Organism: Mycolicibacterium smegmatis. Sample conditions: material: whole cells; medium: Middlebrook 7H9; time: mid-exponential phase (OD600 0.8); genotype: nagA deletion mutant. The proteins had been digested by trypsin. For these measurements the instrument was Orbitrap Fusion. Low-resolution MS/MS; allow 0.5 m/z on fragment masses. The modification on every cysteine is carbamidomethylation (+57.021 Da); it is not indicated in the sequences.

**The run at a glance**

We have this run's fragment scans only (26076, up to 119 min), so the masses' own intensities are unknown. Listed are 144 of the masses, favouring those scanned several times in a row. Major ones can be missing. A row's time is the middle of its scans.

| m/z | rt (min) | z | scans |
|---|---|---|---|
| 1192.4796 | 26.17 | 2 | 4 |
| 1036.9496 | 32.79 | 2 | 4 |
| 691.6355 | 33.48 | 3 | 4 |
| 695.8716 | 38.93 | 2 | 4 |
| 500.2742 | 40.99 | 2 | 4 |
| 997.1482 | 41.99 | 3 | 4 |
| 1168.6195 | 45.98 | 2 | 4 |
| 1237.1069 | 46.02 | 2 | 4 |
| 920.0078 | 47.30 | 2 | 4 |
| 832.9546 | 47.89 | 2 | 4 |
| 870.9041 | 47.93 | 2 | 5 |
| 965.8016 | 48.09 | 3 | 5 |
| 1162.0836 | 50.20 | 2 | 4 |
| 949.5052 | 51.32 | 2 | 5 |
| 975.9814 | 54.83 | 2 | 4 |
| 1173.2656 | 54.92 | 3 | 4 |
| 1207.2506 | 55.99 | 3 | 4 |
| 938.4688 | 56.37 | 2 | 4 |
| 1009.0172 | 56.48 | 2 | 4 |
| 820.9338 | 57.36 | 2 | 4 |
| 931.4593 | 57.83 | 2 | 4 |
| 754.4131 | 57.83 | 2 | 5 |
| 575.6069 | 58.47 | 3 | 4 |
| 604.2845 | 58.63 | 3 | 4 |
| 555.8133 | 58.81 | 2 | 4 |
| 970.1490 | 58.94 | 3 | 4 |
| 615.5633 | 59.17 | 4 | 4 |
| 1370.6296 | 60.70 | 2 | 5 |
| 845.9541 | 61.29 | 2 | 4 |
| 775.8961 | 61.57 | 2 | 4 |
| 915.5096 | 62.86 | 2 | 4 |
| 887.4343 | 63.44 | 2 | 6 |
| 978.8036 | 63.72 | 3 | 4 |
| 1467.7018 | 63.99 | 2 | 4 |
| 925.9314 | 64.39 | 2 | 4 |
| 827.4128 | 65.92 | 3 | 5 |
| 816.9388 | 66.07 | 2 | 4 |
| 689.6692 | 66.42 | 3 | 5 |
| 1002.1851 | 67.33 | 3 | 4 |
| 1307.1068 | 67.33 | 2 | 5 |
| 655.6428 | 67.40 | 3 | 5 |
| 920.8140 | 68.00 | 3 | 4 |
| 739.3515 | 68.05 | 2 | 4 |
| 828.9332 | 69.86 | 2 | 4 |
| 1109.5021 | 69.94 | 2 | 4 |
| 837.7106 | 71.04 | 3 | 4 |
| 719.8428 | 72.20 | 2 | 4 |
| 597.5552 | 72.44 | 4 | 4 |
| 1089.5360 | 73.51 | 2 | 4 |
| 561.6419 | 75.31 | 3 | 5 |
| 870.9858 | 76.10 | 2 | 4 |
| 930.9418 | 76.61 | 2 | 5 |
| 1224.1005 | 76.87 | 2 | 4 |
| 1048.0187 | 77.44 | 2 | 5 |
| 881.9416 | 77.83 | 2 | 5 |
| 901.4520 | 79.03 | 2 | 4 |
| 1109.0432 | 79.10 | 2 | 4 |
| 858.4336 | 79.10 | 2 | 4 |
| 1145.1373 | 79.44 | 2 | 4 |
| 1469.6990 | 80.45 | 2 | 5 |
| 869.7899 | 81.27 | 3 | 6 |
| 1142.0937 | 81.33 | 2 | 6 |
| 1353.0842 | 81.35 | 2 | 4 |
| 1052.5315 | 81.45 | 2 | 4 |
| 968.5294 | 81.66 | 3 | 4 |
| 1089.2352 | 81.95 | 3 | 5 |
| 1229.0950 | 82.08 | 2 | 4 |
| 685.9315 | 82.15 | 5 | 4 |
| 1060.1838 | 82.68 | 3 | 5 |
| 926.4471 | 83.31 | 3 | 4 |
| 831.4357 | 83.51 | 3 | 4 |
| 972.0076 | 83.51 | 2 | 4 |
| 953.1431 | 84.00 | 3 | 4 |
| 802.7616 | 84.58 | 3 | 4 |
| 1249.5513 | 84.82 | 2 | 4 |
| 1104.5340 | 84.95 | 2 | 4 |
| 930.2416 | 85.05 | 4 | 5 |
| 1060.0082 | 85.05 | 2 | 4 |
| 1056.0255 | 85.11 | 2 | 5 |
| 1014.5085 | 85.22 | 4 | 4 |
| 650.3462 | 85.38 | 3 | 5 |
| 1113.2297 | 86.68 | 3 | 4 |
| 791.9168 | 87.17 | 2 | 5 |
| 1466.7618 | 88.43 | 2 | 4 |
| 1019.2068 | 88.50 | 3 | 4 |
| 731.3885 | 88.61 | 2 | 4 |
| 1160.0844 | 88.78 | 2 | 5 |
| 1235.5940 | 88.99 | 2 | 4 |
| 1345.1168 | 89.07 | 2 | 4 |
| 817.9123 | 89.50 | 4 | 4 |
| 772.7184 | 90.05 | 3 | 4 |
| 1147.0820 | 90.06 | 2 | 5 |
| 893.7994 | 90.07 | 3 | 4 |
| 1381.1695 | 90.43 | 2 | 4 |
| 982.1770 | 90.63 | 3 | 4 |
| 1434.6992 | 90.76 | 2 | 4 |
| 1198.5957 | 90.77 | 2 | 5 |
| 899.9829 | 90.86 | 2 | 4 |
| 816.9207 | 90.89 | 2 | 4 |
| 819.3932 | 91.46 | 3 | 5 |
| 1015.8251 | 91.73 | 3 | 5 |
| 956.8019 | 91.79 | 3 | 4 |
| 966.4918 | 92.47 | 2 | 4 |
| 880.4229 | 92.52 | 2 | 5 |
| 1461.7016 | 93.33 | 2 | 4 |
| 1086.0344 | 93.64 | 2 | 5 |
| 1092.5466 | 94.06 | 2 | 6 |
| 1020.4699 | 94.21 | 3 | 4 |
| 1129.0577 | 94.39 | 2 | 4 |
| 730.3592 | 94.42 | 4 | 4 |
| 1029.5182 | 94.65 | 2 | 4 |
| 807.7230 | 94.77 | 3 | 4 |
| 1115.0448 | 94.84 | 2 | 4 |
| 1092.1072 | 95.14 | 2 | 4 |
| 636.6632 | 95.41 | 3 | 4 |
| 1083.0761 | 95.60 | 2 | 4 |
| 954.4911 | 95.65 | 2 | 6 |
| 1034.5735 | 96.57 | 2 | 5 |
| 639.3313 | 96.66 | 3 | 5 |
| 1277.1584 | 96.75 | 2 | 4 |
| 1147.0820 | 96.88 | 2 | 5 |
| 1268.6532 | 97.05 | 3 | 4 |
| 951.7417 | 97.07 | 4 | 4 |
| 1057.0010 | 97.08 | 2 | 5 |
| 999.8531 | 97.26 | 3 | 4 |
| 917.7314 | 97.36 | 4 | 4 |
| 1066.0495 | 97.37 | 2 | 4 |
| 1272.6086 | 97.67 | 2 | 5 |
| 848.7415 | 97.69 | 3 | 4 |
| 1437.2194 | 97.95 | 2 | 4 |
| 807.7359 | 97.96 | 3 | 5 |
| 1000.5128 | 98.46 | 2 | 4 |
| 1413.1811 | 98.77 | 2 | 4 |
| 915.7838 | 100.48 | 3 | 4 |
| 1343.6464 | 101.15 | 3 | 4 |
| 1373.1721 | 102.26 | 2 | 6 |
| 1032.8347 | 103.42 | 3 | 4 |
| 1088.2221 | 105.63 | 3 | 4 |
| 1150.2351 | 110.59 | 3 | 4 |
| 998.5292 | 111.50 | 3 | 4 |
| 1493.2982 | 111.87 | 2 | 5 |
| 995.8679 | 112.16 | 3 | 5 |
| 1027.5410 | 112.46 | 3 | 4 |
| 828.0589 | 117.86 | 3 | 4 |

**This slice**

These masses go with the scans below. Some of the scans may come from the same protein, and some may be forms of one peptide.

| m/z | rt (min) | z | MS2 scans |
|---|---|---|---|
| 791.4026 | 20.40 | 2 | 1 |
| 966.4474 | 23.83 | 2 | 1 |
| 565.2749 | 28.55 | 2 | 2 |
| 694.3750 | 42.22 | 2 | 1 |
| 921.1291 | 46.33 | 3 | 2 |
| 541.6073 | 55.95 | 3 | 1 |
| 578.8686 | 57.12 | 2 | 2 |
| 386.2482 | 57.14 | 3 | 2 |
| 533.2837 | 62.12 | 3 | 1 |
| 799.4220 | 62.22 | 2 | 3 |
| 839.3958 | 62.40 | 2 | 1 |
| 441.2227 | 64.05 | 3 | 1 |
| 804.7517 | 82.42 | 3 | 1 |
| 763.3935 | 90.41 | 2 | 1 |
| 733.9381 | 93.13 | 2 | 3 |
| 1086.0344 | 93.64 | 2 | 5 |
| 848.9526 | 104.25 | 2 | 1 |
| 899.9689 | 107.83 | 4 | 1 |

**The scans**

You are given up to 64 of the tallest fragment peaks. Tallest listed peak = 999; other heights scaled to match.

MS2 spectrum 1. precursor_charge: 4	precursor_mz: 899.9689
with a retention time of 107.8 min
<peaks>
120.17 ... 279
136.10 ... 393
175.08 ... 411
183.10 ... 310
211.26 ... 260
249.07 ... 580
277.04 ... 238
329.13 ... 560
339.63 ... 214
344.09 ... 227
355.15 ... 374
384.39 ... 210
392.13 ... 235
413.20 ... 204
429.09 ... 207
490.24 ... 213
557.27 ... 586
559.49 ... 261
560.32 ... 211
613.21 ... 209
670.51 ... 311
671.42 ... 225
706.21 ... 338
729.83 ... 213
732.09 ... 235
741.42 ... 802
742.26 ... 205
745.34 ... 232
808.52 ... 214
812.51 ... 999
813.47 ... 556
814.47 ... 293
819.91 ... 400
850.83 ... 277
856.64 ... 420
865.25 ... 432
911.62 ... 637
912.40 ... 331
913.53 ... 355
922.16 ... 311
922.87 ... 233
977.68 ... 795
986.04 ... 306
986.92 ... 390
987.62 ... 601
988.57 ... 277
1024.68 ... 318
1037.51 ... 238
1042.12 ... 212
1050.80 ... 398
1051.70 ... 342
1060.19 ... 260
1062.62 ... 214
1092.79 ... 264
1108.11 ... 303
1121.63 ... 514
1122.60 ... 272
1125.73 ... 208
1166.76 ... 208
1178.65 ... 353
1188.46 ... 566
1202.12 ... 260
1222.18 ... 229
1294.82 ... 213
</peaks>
Fragment assignments: 120.17 Imm-F | 136.10 Imm-Y | 175.08 y1 | 249.07 b2-17 | 329.13 y3 | 429.09 b3 | 557.27 y5 | 670.51 y6 | 741.42 y7 | 742.26 y7 13C | 808.52 b14^2 | 812.51 y8 | 813.47 y8 13C | 911.62 y9 | 986.04 b17^2 | 1024.68 y10 | 1121.63 y11 | 1122.60 y11 13C | 1166.76 b20^2 | 1178.65 y12
Rank 1: QHYAEHADKPFFGSLLEFITSGPLVAAIVEGPR (confidence 99%)
Protein: Nucleoside diphosphate kinase (ndk, O85501)

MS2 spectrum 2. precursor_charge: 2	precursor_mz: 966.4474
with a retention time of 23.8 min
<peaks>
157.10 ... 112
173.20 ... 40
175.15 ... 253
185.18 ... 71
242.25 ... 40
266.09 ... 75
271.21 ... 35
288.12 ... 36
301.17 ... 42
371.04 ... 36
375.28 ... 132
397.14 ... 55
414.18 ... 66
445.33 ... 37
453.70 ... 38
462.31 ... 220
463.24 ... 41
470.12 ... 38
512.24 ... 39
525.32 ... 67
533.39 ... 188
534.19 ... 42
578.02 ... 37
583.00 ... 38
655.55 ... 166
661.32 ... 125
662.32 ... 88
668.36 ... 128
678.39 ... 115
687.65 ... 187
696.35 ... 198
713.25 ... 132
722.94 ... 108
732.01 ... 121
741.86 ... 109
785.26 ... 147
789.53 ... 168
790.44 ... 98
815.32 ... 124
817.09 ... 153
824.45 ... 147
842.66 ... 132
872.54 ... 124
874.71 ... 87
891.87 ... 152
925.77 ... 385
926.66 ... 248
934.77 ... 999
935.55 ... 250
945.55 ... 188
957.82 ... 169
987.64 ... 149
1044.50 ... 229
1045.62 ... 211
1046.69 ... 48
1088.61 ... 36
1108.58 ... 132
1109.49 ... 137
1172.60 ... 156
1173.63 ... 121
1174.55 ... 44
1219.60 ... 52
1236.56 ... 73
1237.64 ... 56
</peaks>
Fragment assignments: 157.10 a2 or y1-18 | 175.15 y1 | 185.18 b2 | 271.21 y2-17 | 288.12 y2 | 375.28 y3 | 445.33 y4-17 | 462.31 y4 | 463.24 y4 13C | 533.39 y5 | 534.19 y5 13C | 661.32 y6 | 668.36 a7 | 678.39 b7-18 or y12-18^2 | 687.65 y12^2 | 696.35 b7 | 789.53 y7 | 790.44 y7 13C | 817.09 y15^2 | 824.45 b8 | 874.71 y16^2 | 957.82 prec-18^2 | 1108.58 y10 | 1219.60 y11-17 | 1236.56 y11 | 1237.64 y11 13C
Rank 1: ALDSGDHQTAM(+15.99)QQASSIR (confidence 99%)
Protein: Cysteine--tRNA ligase (cysS, A0R558)

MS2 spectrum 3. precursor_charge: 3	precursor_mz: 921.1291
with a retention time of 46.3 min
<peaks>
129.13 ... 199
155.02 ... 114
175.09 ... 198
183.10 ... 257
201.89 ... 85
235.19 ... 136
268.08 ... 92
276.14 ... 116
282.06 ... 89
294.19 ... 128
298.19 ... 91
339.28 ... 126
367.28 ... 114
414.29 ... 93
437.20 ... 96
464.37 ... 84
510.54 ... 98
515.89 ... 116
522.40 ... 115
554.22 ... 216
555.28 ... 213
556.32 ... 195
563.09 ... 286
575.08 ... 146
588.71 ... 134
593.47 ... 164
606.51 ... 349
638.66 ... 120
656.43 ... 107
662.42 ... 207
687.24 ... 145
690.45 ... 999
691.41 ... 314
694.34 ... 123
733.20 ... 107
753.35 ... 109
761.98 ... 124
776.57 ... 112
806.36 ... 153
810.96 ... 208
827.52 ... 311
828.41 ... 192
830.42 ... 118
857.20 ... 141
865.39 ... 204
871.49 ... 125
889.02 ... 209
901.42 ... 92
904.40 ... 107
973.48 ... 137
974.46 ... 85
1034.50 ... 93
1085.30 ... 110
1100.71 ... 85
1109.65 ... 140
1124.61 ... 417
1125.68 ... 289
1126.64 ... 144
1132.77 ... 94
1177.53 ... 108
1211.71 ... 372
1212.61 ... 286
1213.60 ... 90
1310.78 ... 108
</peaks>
Fragment assignments: 129.13 a2 | 175.09 y1 | 339.28 a4 | 367.28 b4 | 414.29 y7^2 | 437.20 y3 | 563.09 y10^2 | 593.47 y5 | 606.51 y11^2 | 662.42 b12^2 | 690.45 y6 | 691.41 y6 13C | 827.52 y7 | 828.41 y7 13C | 901.42 y16^2 | 1085.30 b20^2 | 1124.61 y10 | 1125.68 y10 13C | 1132.77 y20-18^2 | 1211.71 y11 | 1212.61 y11 13C | 1310.78 y12
Rank 1: VGPILNHDNSEM(+15.99)QVSPTVHPGVYVR (confidence 99%)
Protein: Glyoxalase/bleomycin resistance protein/dioxygenase (MSMEI_0591, I7FWP0)

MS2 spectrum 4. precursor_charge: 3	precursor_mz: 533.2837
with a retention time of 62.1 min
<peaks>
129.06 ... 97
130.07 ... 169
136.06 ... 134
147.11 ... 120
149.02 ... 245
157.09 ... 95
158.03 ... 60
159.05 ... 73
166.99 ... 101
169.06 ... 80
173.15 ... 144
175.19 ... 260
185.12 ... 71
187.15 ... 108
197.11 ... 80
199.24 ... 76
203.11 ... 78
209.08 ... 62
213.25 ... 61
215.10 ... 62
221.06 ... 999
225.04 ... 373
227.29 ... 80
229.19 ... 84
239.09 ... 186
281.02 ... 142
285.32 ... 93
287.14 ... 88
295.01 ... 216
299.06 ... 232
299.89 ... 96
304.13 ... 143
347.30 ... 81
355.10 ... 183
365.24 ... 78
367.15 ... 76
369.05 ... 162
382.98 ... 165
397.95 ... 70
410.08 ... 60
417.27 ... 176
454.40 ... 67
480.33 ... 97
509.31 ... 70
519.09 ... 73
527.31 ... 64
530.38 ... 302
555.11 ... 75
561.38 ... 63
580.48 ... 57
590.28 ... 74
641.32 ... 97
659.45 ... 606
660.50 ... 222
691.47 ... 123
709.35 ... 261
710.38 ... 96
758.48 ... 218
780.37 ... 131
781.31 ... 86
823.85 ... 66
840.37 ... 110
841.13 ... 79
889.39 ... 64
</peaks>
Fragment assignments: 173.15 b2 | 175.19 y1 | 209.08 y3^2 | 287.14 y2-17 | 304.13 y2 | 355.10 b7^2 | 367.15 b4 | 417.27 y3 | 480.33 b5 | 509.31 y8^2 | 530.38 y4 | 659.45 y5 | 660.50 y5 13C | 709.35 b7 | 710.38 b7 13C | 758.48 y6 | 840.37 b8 | 889.39 y7
Rank 1: ATGHITQMVELIER (confidence 99%)
Protein: Cysteine--tRNA ligase (cysS, A0R558)

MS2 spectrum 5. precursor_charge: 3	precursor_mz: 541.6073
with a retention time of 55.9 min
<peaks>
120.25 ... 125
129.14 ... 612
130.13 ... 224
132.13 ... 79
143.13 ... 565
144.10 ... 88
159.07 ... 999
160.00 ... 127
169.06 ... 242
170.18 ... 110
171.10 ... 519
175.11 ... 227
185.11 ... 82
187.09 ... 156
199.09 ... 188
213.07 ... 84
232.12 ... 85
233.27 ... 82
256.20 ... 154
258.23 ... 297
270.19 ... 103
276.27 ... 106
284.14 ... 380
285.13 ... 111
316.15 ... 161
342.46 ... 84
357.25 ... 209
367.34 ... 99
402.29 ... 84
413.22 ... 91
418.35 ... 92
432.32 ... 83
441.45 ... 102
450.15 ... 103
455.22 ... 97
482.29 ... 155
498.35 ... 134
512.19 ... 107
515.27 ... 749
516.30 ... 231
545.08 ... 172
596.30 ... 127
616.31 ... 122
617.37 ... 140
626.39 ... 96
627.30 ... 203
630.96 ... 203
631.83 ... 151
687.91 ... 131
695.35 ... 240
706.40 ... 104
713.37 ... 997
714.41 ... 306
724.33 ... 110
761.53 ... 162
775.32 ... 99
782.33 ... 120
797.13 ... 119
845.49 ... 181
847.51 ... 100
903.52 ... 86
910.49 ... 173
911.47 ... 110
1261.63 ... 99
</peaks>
Fragment assignments: 129.14 b2 or b3^2 | 159.07 Imm-W | 175.11 y1 | 232.12 y2 | 258.23 y4^2 | 357.25 y6^2 | 418.35 y3 | 450.15 y7^2 | 515.27 y4 | 516.30 y4 13C | 616.31 y5 | 695.35 y6-18 | 713.37 y6 | 714.41 y6 13C | 724.33 b8 | 910.49 b9 | 911.47 b9 13C
Rank 1: GAKPGEPSWPTPWGR (confidence 99%)
Protein: Cysteine--tRNA ligase (cysS, A0R558)

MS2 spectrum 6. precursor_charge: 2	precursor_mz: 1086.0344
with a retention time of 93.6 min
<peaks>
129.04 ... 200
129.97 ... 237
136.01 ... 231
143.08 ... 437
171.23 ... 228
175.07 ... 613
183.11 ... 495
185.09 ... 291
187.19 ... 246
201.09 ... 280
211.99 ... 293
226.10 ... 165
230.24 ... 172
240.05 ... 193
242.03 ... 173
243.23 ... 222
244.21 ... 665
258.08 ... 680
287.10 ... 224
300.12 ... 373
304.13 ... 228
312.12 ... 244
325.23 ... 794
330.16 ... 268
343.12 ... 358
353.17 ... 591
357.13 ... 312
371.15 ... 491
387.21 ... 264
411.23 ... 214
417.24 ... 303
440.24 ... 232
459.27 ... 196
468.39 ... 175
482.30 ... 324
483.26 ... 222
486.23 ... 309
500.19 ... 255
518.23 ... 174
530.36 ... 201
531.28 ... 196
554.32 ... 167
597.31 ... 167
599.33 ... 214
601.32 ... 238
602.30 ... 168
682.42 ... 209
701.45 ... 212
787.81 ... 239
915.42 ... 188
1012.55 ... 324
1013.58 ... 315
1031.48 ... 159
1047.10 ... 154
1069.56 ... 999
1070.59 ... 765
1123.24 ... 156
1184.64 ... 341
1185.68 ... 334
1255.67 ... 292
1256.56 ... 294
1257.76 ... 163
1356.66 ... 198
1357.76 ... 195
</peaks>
Fragment assignments: 175.07 y1 | 183.11 b2-18 | 201.09 b2 | 230.24 a3 | 240.05 b3-18 | 258.08 b3 | 287.10 y2-17 | 304.13 y2 | 353.17 b4-18 | 371.15 b4 | 417.24 y3 | 482.30 b5-18 | 500.19 b5 | 530.36 y4 | 599.33 b6 | 601.32 y5 | 682.42 b7-18 | 915.42 y7 | 1012.55 y8 | 1069.56 y9 | 1070.59 y9 13C | 1184.64 y10 | 1255.67 y11 | 1256.56 b13 | 1257.76 b13 13C | 1356.66 y12 | 1357.76 y12 13C
Rank 1: EAGIEVTDTADGPQWALIER (confidence 99%)
Protein: Cysteine--tRNA ligase (cysS, A0R558)

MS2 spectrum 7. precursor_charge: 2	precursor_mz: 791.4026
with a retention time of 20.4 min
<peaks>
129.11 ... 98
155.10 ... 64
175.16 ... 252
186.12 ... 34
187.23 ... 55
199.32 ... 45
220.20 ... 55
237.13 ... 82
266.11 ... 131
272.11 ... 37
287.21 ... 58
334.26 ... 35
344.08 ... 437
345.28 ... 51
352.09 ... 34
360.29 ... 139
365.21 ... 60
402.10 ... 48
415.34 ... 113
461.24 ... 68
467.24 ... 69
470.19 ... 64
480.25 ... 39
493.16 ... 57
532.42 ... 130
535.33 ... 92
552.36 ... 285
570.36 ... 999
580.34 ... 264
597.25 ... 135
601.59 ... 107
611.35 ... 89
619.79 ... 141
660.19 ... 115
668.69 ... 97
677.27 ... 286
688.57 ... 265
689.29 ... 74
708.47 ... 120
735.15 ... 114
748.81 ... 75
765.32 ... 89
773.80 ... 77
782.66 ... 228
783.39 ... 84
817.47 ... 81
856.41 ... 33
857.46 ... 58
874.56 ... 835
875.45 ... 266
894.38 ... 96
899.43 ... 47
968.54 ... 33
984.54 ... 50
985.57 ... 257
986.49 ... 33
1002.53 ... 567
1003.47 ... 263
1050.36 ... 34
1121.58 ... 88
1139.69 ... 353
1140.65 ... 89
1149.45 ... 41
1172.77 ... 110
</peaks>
Fragment assignments: 175.16 y1 | 344.08 b3 | 360.29 y3 | 415.34 a4 | 461.24 y4 | 532.42 y5 | 552.36 a5 | 570.36 y11^2 | 580.34 b5 | 688.57 y7 | 708.47 b6 | 735.15 y14^2 | 765.32 b7 | 782.66 prec-18^2 | 817.47 y8 | 857.46 y9-17 | 874.56 y9 | 875.45 y9 13C | 894.38 b8 | 984.54 y10-18 | 985.57 y10-17 | 986.49 y10-17 13C | 1002.53 y10 | 1003.47 y10 13C | 1121.58 b11 | 1139.69 y11 | 1140.65 y11 13C
Rank 1: IDDVHQGEGVATGKR (confidence 99%)
Protein: Cysteine--tRNA ligase (cysS, A0R558)

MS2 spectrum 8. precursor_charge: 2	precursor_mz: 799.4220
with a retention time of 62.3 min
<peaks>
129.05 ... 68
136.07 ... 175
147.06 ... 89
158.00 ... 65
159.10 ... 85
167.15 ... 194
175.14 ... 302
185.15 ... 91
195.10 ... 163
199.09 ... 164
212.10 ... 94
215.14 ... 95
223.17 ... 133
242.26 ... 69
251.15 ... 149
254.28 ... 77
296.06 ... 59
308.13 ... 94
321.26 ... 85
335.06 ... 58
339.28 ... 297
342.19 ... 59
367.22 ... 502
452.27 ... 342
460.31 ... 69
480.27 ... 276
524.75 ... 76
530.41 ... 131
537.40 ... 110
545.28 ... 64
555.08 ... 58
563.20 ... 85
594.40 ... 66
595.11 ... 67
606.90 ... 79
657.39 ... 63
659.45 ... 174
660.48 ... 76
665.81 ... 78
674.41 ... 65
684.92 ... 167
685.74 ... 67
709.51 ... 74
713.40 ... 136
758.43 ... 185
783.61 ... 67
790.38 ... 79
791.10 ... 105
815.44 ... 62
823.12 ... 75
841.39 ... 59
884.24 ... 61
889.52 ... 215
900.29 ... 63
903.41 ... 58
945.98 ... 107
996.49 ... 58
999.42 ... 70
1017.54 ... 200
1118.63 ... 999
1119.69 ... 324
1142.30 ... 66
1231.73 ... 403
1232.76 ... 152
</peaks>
The same neutral mass as scan 4, at another charge and at about the same time. Recurring here: that scan's b4, b5, b7, y1, y4, y5, y6 and y7.
Fragment assignments: 175.14 y1 | 212.10 b3-18 | 339.28 a4 | 367.22 b4 | 452.27 a5 | 480.27 b5 | 530.41 y4 | 563.20 b6-18 | 659.45 y5 | 660.48 y5 13C | 684.92 y11^2 | 709.51 b7 | 713.40 y12^2 | 758.43 y6 | 790.38 prec-18^2 | 889.52 y7 | 1017.54 y8 | 1118.63 y9 | 1119.69 y9 13C | 1231.73 y10 | 1232.76 y10 13C
Rank 1: ATGHITQMVELIER (confidence 99%)
Protein: Cysteine--tRNA ligase (cysS, A0R558)

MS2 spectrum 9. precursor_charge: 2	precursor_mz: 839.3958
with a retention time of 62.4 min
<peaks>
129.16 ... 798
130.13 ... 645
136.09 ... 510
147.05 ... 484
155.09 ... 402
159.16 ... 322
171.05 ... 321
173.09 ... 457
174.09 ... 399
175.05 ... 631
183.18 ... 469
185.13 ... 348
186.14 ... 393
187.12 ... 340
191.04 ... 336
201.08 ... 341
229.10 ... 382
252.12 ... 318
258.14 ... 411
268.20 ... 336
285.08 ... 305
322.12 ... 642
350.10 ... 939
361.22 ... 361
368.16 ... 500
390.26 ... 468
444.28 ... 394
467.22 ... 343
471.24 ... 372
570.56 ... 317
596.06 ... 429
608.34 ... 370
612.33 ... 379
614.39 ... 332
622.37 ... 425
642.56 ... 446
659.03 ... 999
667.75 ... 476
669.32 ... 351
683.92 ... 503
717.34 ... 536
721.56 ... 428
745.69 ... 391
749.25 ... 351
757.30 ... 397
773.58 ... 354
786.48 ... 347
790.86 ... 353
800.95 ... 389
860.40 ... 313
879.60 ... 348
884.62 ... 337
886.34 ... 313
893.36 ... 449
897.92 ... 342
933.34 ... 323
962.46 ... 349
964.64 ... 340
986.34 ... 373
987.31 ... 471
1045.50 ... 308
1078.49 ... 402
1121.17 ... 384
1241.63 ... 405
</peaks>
Fragment assignments: 129.16 y1-18 | 147.05 y1 | 159.16 Imm-W | 322.12 a2 | 350.10 b2 | 361.22 y7^2 | 390.26 y4 | 608.34 y11^2 | 622.37 y6 | 721.56 y7 | 964.64 y9 | 1078.49 y10
Rank 1: YWLHNGWVTMGGEK (confidence 99%)
Protein: Cysteine--tRNA ligase (cysS, A0R558)

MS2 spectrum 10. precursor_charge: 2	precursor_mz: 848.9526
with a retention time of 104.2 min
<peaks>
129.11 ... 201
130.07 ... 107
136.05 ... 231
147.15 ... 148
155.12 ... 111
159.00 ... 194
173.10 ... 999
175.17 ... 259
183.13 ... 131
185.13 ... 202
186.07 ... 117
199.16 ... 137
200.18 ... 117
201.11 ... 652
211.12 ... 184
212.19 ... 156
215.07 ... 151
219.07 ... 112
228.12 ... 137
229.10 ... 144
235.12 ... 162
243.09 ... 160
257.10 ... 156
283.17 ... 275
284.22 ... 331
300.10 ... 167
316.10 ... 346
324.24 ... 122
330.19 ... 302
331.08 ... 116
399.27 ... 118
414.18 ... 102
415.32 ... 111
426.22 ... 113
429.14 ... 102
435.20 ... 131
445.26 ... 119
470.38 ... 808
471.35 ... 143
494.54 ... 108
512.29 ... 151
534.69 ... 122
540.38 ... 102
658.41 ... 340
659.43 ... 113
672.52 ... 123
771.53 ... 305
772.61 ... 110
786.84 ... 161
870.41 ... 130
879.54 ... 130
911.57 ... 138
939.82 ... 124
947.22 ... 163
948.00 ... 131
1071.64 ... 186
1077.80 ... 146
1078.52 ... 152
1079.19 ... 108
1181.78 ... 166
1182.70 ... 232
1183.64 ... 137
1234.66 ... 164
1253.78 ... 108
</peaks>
Fragment assignments: 129.11 y1-18 | 136.05 Imm-Y | 147.15 y1 | 173.10 a2 | 183.13 b2-18 | 201.11 b2 | 316.10 b3 | 435.20 a4 | 445.26 b4-18 | 470.38 y4 | 471.35 y4 13C | 658.41 y6 | 659.43 y6 13C | 771.53 y7 | 772.61 y7 13C | 1071.64 y10 | 1078.52 b10-18 | 1234.66 y11
Rank 1: TVDFYSNVLGMPLIK (confidence 99%)
Protein: Glyoxalase/bleomycin resistance protein/dioxygenase (MSMEI_0591, I7FWP0)

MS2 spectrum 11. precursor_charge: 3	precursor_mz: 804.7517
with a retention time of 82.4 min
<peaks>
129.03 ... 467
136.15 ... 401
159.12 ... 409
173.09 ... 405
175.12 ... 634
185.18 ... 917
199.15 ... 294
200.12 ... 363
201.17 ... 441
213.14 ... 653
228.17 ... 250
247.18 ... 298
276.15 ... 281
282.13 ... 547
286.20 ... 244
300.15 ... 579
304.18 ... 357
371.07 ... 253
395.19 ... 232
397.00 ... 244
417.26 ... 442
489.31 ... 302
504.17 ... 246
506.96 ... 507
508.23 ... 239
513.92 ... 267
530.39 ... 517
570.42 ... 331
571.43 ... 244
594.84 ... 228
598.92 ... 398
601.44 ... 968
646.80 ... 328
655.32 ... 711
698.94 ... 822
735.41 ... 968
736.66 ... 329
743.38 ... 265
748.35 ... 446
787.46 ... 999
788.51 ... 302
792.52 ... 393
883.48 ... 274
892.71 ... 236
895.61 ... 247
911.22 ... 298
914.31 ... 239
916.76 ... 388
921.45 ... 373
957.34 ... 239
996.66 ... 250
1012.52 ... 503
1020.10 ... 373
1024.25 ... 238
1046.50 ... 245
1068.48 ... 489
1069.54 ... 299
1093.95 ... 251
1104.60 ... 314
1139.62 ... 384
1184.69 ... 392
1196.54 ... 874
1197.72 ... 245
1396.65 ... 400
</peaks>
Against scan 6, the neutral mass is about 241.18 Da heavier. Shared peaks include scan 6's y1, y2, y3, y4, y5, y8 and y10.
Fragment assignments: 159.12 Imm-W | 175.12 y1 | 286.20 y2-18 | 304.18 y2 | 371.07 b7^2 or b3 | 417.26 y3 | 506.96 y8^2 | 530.39 y4 | 570.42 b11-18^2 | 601.44 y5 | 736.66 y13^2 | 787.46 y6 | 788.51 y6 13C | 957.34 y17^2 | 1012.52 y8 | 1046.50 b20-17^2 or b20-18^2 | 1184.69 y10
Rank 1: LKEAGIEVTDTADGPQWALIER (confidence 99%)
Protein: Cysteine--tRNA ligase (cysS, A0R558)

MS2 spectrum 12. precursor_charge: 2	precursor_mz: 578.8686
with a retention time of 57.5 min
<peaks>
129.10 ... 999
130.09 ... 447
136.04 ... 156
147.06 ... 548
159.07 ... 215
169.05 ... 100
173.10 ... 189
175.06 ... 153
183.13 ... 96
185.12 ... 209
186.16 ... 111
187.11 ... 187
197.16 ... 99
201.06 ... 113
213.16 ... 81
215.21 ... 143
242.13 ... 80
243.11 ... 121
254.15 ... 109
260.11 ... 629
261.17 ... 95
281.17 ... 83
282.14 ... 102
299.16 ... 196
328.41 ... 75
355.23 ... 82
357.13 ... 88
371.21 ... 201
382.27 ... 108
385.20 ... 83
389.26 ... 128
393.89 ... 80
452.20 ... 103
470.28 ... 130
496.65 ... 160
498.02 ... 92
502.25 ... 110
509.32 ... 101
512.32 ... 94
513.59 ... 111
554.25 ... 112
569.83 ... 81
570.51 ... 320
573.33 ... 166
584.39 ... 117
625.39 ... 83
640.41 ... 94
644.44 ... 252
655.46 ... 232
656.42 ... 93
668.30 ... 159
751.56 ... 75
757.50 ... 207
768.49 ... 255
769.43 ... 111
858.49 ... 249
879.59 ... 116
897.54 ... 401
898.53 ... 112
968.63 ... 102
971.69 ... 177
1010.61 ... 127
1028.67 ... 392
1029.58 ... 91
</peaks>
Fragment assignments: 129.10 y1-18 | 147.06 y1 | 169.05 b2-17 | 186.16 b2 | 242.13 y2-18 | 260.11 y2 | 281.17 b3-18 | 282.14 b3-17 | 299.16 b3 | 328.41 b7^2 | 371.21 y3-18 | 382.27 b4-18 | 389.26 y3 | 502.25 y4 | 569.83 prec-18^2 | 573.33 y5 | 584.39 b6 | 644.44 y6 | 655.46 b7 | 656.42 b7 13C | 751.56 b8-17 | 757.50 y7 | 768.49 b8 | 769.43 b8 13C | 858.49 y8 | 879.59 b9-18 | 897.54 b9 | 898.53 b9 13C | 971.69 y9 | 1010.61 b10 | 1028.67 y10 | 1029.58 y10 13C
Rank 1: KGLTLAALELK (confidence 99%)
Protein: Nucleoside diphosphate kinase (ndk, O85501)

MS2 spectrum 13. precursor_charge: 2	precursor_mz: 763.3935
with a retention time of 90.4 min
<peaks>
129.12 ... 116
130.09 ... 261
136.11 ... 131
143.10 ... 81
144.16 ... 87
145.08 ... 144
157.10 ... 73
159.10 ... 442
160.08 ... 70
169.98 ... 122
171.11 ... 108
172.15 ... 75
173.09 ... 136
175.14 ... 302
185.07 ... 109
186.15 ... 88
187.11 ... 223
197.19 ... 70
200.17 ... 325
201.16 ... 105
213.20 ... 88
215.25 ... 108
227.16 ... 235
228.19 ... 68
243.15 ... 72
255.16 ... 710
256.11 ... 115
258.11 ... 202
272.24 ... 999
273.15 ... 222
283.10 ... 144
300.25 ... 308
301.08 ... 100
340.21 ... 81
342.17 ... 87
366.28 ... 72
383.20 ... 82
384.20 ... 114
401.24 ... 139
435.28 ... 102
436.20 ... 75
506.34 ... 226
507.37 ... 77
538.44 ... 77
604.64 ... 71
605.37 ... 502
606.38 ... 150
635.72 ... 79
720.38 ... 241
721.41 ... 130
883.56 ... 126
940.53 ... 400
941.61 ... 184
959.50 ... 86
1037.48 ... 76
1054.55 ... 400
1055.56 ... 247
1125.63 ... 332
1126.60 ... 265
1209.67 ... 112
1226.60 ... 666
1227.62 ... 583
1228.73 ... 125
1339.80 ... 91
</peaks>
Fragment assignments: 136.11 Imm-Y | 157.10 y1-18 | 175.14 y1 | 272.24 a2 | 300.25 b2 | 383.20 b3-18 | 384.20 b3-17 | 401.24 b3 | 435.28 y3 | 506.34 y4 | 507.37 y4 13C | 605.37 y5 | 606.38 y5 13C | 720.38 y6 | 721.41 y6 13C | 883.56 y7 | 940.53 y8 | 941.61 y8 13C | 1037.48 y9-17 | 1054.55 y9 | 1055.56 y9 13C | 1125.63 y10 | 1126.60 y10 13C | 1209.67 y11-17 | 1226.60 y11 | 1227.62 y11 13C | 1339.80 y12
Rank 1: WLTANGYDVAFIR (confidence 99%)
Protein: Cysteine--tRNA ligase (cysS, A0R558)

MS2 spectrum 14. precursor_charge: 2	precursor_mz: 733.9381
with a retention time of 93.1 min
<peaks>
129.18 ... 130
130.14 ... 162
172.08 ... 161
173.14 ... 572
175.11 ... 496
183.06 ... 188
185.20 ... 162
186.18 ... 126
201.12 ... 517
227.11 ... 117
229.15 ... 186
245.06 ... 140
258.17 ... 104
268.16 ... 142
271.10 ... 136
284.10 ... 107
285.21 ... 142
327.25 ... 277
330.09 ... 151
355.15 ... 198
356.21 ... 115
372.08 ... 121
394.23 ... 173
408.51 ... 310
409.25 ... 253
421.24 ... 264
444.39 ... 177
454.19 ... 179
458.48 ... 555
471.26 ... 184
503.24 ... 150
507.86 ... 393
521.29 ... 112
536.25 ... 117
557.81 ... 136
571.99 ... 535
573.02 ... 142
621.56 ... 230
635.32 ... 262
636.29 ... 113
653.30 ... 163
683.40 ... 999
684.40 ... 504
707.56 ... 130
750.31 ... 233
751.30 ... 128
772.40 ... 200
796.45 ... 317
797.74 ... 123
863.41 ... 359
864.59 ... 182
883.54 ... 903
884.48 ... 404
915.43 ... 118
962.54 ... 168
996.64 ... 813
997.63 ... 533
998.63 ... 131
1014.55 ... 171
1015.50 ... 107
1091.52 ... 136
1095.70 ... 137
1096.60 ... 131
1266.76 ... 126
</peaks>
Fragment assignments: 173.14 a2 | 175.11 y1 | 183.06 b2-18 | 201.12 b2 | 258.17 b3 | 285.21 y2-18 | 355.15 b4-17 | 372.08 b4 | 454.19 b5-17 | 471.26 b5 | 653.30 b7-18 | 683.40 y6 | 684.40 y6 13C | 796.45 y7 | 863.41 b9-18 | 864.59 b9-18 13C | 883.54 y8 | 884.48 y8 13C | 996.64 y9 | 997.63 y9 13C | 1095.70 y10 | 1266.76 y12
Rank 1: SLGNVLSIPAVLQR (confidence 99%)
Protein: Cysteine--tRNA ligase (cysS, A0R558)

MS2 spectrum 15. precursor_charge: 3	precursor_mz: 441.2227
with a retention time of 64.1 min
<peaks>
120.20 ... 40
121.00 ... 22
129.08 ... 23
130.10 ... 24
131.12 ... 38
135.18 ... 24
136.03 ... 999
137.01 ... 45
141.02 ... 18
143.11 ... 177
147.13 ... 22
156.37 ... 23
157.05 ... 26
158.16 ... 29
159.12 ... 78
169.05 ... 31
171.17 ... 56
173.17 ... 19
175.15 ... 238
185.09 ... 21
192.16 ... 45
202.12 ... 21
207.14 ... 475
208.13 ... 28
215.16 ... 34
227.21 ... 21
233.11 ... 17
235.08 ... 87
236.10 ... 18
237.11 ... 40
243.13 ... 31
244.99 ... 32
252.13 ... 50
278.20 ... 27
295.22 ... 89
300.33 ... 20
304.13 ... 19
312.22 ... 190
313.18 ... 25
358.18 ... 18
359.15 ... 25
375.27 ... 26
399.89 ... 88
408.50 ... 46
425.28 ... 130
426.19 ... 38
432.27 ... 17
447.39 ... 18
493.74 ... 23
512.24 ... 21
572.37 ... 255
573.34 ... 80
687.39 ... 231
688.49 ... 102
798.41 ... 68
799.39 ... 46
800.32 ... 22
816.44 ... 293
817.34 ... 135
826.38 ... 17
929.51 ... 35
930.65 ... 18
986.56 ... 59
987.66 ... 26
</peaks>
Fragment assignments: 120.20 Imm-F | 136.03 Imm-Y | 158.16 y1-17 | 175.15 y1 | 207.14 a2 | 235.08 b2 | 295.22 y2-17 | 312.22 y2 | 375.27 b4-18 | 399.89 y6-18^2 | 425.28 y3 | 426.19 y3 13C | 493.74 y8^2 | 572.37 y4 | 573.34 y4 13C | 687.39 y5 | 688.49 y5 13C | 798.41 y6-18 | 816.44 y6 | 817.34 y6 13C | 929.51 y7 | 930.65 y7 13C | 986.56 y8 | 987.66 y8 13C
Rank 1: AYTGIEDFLHR (confidence 99%)
Protein: Cysteine--tRNA ligase (cysS, A0R558)

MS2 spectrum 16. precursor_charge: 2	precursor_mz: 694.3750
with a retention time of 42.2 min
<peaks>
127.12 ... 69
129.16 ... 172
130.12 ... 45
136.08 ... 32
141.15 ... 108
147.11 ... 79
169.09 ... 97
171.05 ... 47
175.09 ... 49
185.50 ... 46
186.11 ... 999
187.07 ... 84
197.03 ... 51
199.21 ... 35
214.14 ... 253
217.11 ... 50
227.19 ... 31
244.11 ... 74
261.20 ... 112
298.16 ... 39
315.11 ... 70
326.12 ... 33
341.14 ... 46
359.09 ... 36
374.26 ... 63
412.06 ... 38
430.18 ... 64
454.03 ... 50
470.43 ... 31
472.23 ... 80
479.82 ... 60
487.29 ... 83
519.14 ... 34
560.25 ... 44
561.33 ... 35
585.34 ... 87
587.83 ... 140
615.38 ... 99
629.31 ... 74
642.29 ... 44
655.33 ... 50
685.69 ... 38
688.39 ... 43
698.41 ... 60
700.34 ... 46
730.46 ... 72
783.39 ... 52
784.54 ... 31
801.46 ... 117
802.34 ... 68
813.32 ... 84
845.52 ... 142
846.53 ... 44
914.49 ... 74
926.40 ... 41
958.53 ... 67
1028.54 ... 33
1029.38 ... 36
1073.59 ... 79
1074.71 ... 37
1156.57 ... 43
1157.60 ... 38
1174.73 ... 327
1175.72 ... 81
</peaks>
Fragment assignments: 129.16 y1-18 | 147.11 y1 | 186.11 a2 | 197.03 b2-17 | 214.14 b2 | 244.11 y2-17 | 261.20 y2 | 298.16 b3-17 | 315.11 b3 | 374.26 y3 | 430.18 b4 | 479.82 y8^2 | 487.29 y4 | 587.83 y10^2 | 615.38 y5 | 730.46 y6 | 845.52 y7 | 846.53 y7 13C | 958.53 y8 | 1073.59 y9 | 1074.71 y9 13C | 1156.57 y10-18 | 1174.73 y10 | 1175.72 y10 13C
Rank 1: NVTDIDDKILNK (confidence 99%)
Protein: Cysteine--tRNA ligase (cysS, A0R558)

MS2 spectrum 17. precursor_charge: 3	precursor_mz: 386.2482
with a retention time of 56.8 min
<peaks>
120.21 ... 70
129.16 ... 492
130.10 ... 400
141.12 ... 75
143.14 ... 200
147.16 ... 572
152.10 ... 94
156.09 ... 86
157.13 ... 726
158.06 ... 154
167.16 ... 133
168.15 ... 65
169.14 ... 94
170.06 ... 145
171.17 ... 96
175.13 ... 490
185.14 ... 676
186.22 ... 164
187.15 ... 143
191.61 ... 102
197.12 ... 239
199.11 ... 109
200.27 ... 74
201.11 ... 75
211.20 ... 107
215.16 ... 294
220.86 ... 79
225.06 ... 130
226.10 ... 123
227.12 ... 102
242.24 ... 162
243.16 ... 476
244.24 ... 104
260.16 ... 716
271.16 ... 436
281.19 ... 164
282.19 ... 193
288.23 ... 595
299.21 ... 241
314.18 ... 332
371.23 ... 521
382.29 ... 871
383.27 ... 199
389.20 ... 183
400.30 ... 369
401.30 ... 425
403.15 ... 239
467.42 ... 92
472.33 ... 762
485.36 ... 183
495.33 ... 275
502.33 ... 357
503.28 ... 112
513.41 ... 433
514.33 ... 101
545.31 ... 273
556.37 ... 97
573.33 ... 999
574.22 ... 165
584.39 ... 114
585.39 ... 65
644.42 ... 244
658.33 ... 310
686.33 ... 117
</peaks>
Same neutral mass as scan 12, in a different charge state. Shared peaks include scan 12's b3, b6, y1, y2, y3, y4, y5 and y6.
Fragment assignments: 129.16 y1-18 | 147.16 y1 | 169.14 b2-17 | 201.11 b4^2 | 242.24 y2-18 | 260.16 y2 | 271.16 a3 | 281.19 b3-18 | 282.19 b3-17 | 299.21 b3 | 382.29 b4-18 | 389.20 y3 | 400.30 b4 | 495.33 b5-18 | 502.33 y4 | 503.28 y4 13C | 513.41 b5 | 514.33 b5 13C | 573.33 y5 | 574.22 y5 13C | 584.39 b6 | 644.42 y6
Rank 1: KGLTLAALELK (confidence 99%)
Protein: Nucleoside diphosphate kinase (ndk, O85501)

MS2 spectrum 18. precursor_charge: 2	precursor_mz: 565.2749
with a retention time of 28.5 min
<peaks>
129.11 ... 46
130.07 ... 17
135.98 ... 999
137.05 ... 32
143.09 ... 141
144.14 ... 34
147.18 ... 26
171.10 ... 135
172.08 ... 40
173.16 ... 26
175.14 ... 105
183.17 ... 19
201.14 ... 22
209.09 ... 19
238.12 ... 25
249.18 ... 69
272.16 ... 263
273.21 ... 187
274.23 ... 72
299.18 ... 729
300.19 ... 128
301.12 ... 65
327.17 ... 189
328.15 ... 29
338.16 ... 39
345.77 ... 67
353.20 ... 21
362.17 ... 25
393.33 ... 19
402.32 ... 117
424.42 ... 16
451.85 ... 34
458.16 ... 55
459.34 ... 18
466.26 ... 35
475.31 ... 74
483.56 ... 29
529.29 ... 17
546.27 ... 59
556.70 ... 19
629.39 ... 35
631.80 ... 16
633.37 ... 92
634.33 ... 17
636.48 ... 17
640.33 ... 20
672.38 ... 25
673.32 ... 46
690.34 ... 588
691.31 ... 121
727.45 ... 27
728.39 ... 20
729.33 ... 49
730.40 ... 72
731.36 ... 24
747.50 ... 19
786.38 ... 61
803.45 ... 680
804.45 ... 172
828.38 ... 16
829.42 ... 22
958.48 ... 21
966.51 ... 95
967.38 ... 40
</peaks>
Fragment assignments: 175.14 y1 | 299.18 a2 | 327.17 b2 | 338.16 y2 | 345.77 y6^2 | 402.32 y7^2 | 458.16 y3-17 | 459.34 y3-17 13C | 475.31 y3 | 546.27 y4 | 633.37 y5 | 634.33 y5 13C | 672.38 y6-18 | 673.32 y6-17 | 690.34 y6 | 691.31 y6 13C | 786.38 y7-17 | 803.45 y7 | 804.45 y7 13C | 966.51 y8 | 967.38 y8 13C
Rank 1: YYLGSAHYR (confidence 99%)
Protein: Cysteine--tRNA ligase (cysS, A0R558)

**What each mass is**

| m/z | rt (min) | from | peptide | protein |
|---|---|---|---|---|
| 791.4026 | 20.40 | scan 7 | IDDVHQGEGVATGKR | cysS |
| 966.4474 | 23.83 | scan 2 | ALDSGDHQTAM(+15.99)QQASSIR | cysS |
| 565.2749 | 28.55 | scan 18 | YYLGSAHYR | cysS |
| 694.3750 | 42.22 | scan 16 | NVTDIDDKILNK | cysS |
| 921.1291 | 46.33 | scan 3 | VGPILNHDNSEM(+15.99)QVSPTVHPGVYVR | Glyoxalase/bleomycin resistance protein/dioxygenase (I7FWP0) |
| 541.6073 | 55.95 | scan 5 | GAKPGEPSWPTPWGR | cysS |
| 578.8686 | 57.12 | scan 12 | KGLTLAALELK | ndk |
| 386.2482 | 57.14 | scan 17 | KGLTLAALELK | ndk |
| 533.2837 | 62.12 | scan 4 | ATGHITQMVELIER | cysS |
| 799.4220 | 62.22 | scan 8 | ATGHITQMVELIER | cysS |
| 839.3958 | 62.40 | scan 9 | YWLHNGWVTMGGEK | cysS |
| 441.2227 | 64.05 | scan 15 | AYTGIEDFLHR | cysS |
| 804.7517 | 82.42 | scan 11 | LKEAGIEVTDTADGPQWALIER | cysS |
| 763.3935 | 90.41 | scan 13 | WLTANGYDVAFIR | cysS |
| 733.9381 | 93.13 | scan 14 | SLGNVLSIPAVLQR | cysS |
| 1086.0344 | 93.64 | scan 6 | EAGIEVTDTADGPQWALIER | cysS |
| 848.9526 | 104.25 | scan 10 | TVDFYSNVLGMPLIK | Glyoxalase/bleomycin resistance protein/dioxygenase (I7FWP0) |
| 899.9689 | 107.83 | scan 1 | QHYAEHADKPFFGSLLEFITSGPLVAAIVEGPR | ndk |

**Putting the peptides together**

- Scans 1, 12 and 17: 2 peptides of Nucleoside diphosphate kinase (ndk, O85501). These scans cover residues 29-39 and 48-80 of its 139 residues.
- Scans 2, 4, 5, 6, 7, 8, 9, 11, 13, 14, 15, 16 and 18: 12 peptides of Cysteine--tRNA ligase (cysS, A0R558). These scans cover residues 67-91, 128-141, 173-187, 197-211, 263-276, 280-293, 301-309, 325-335, 379-396 and 454-475 of its 477 residues.
- Scans 3 and 10: 2 peptides of Glyoxalase/bleomycin resistance protein/dioxygenase (MSMEI_0591, I7FWP0). These scans cover residues 29-43 and 125-149 of its 199 residues.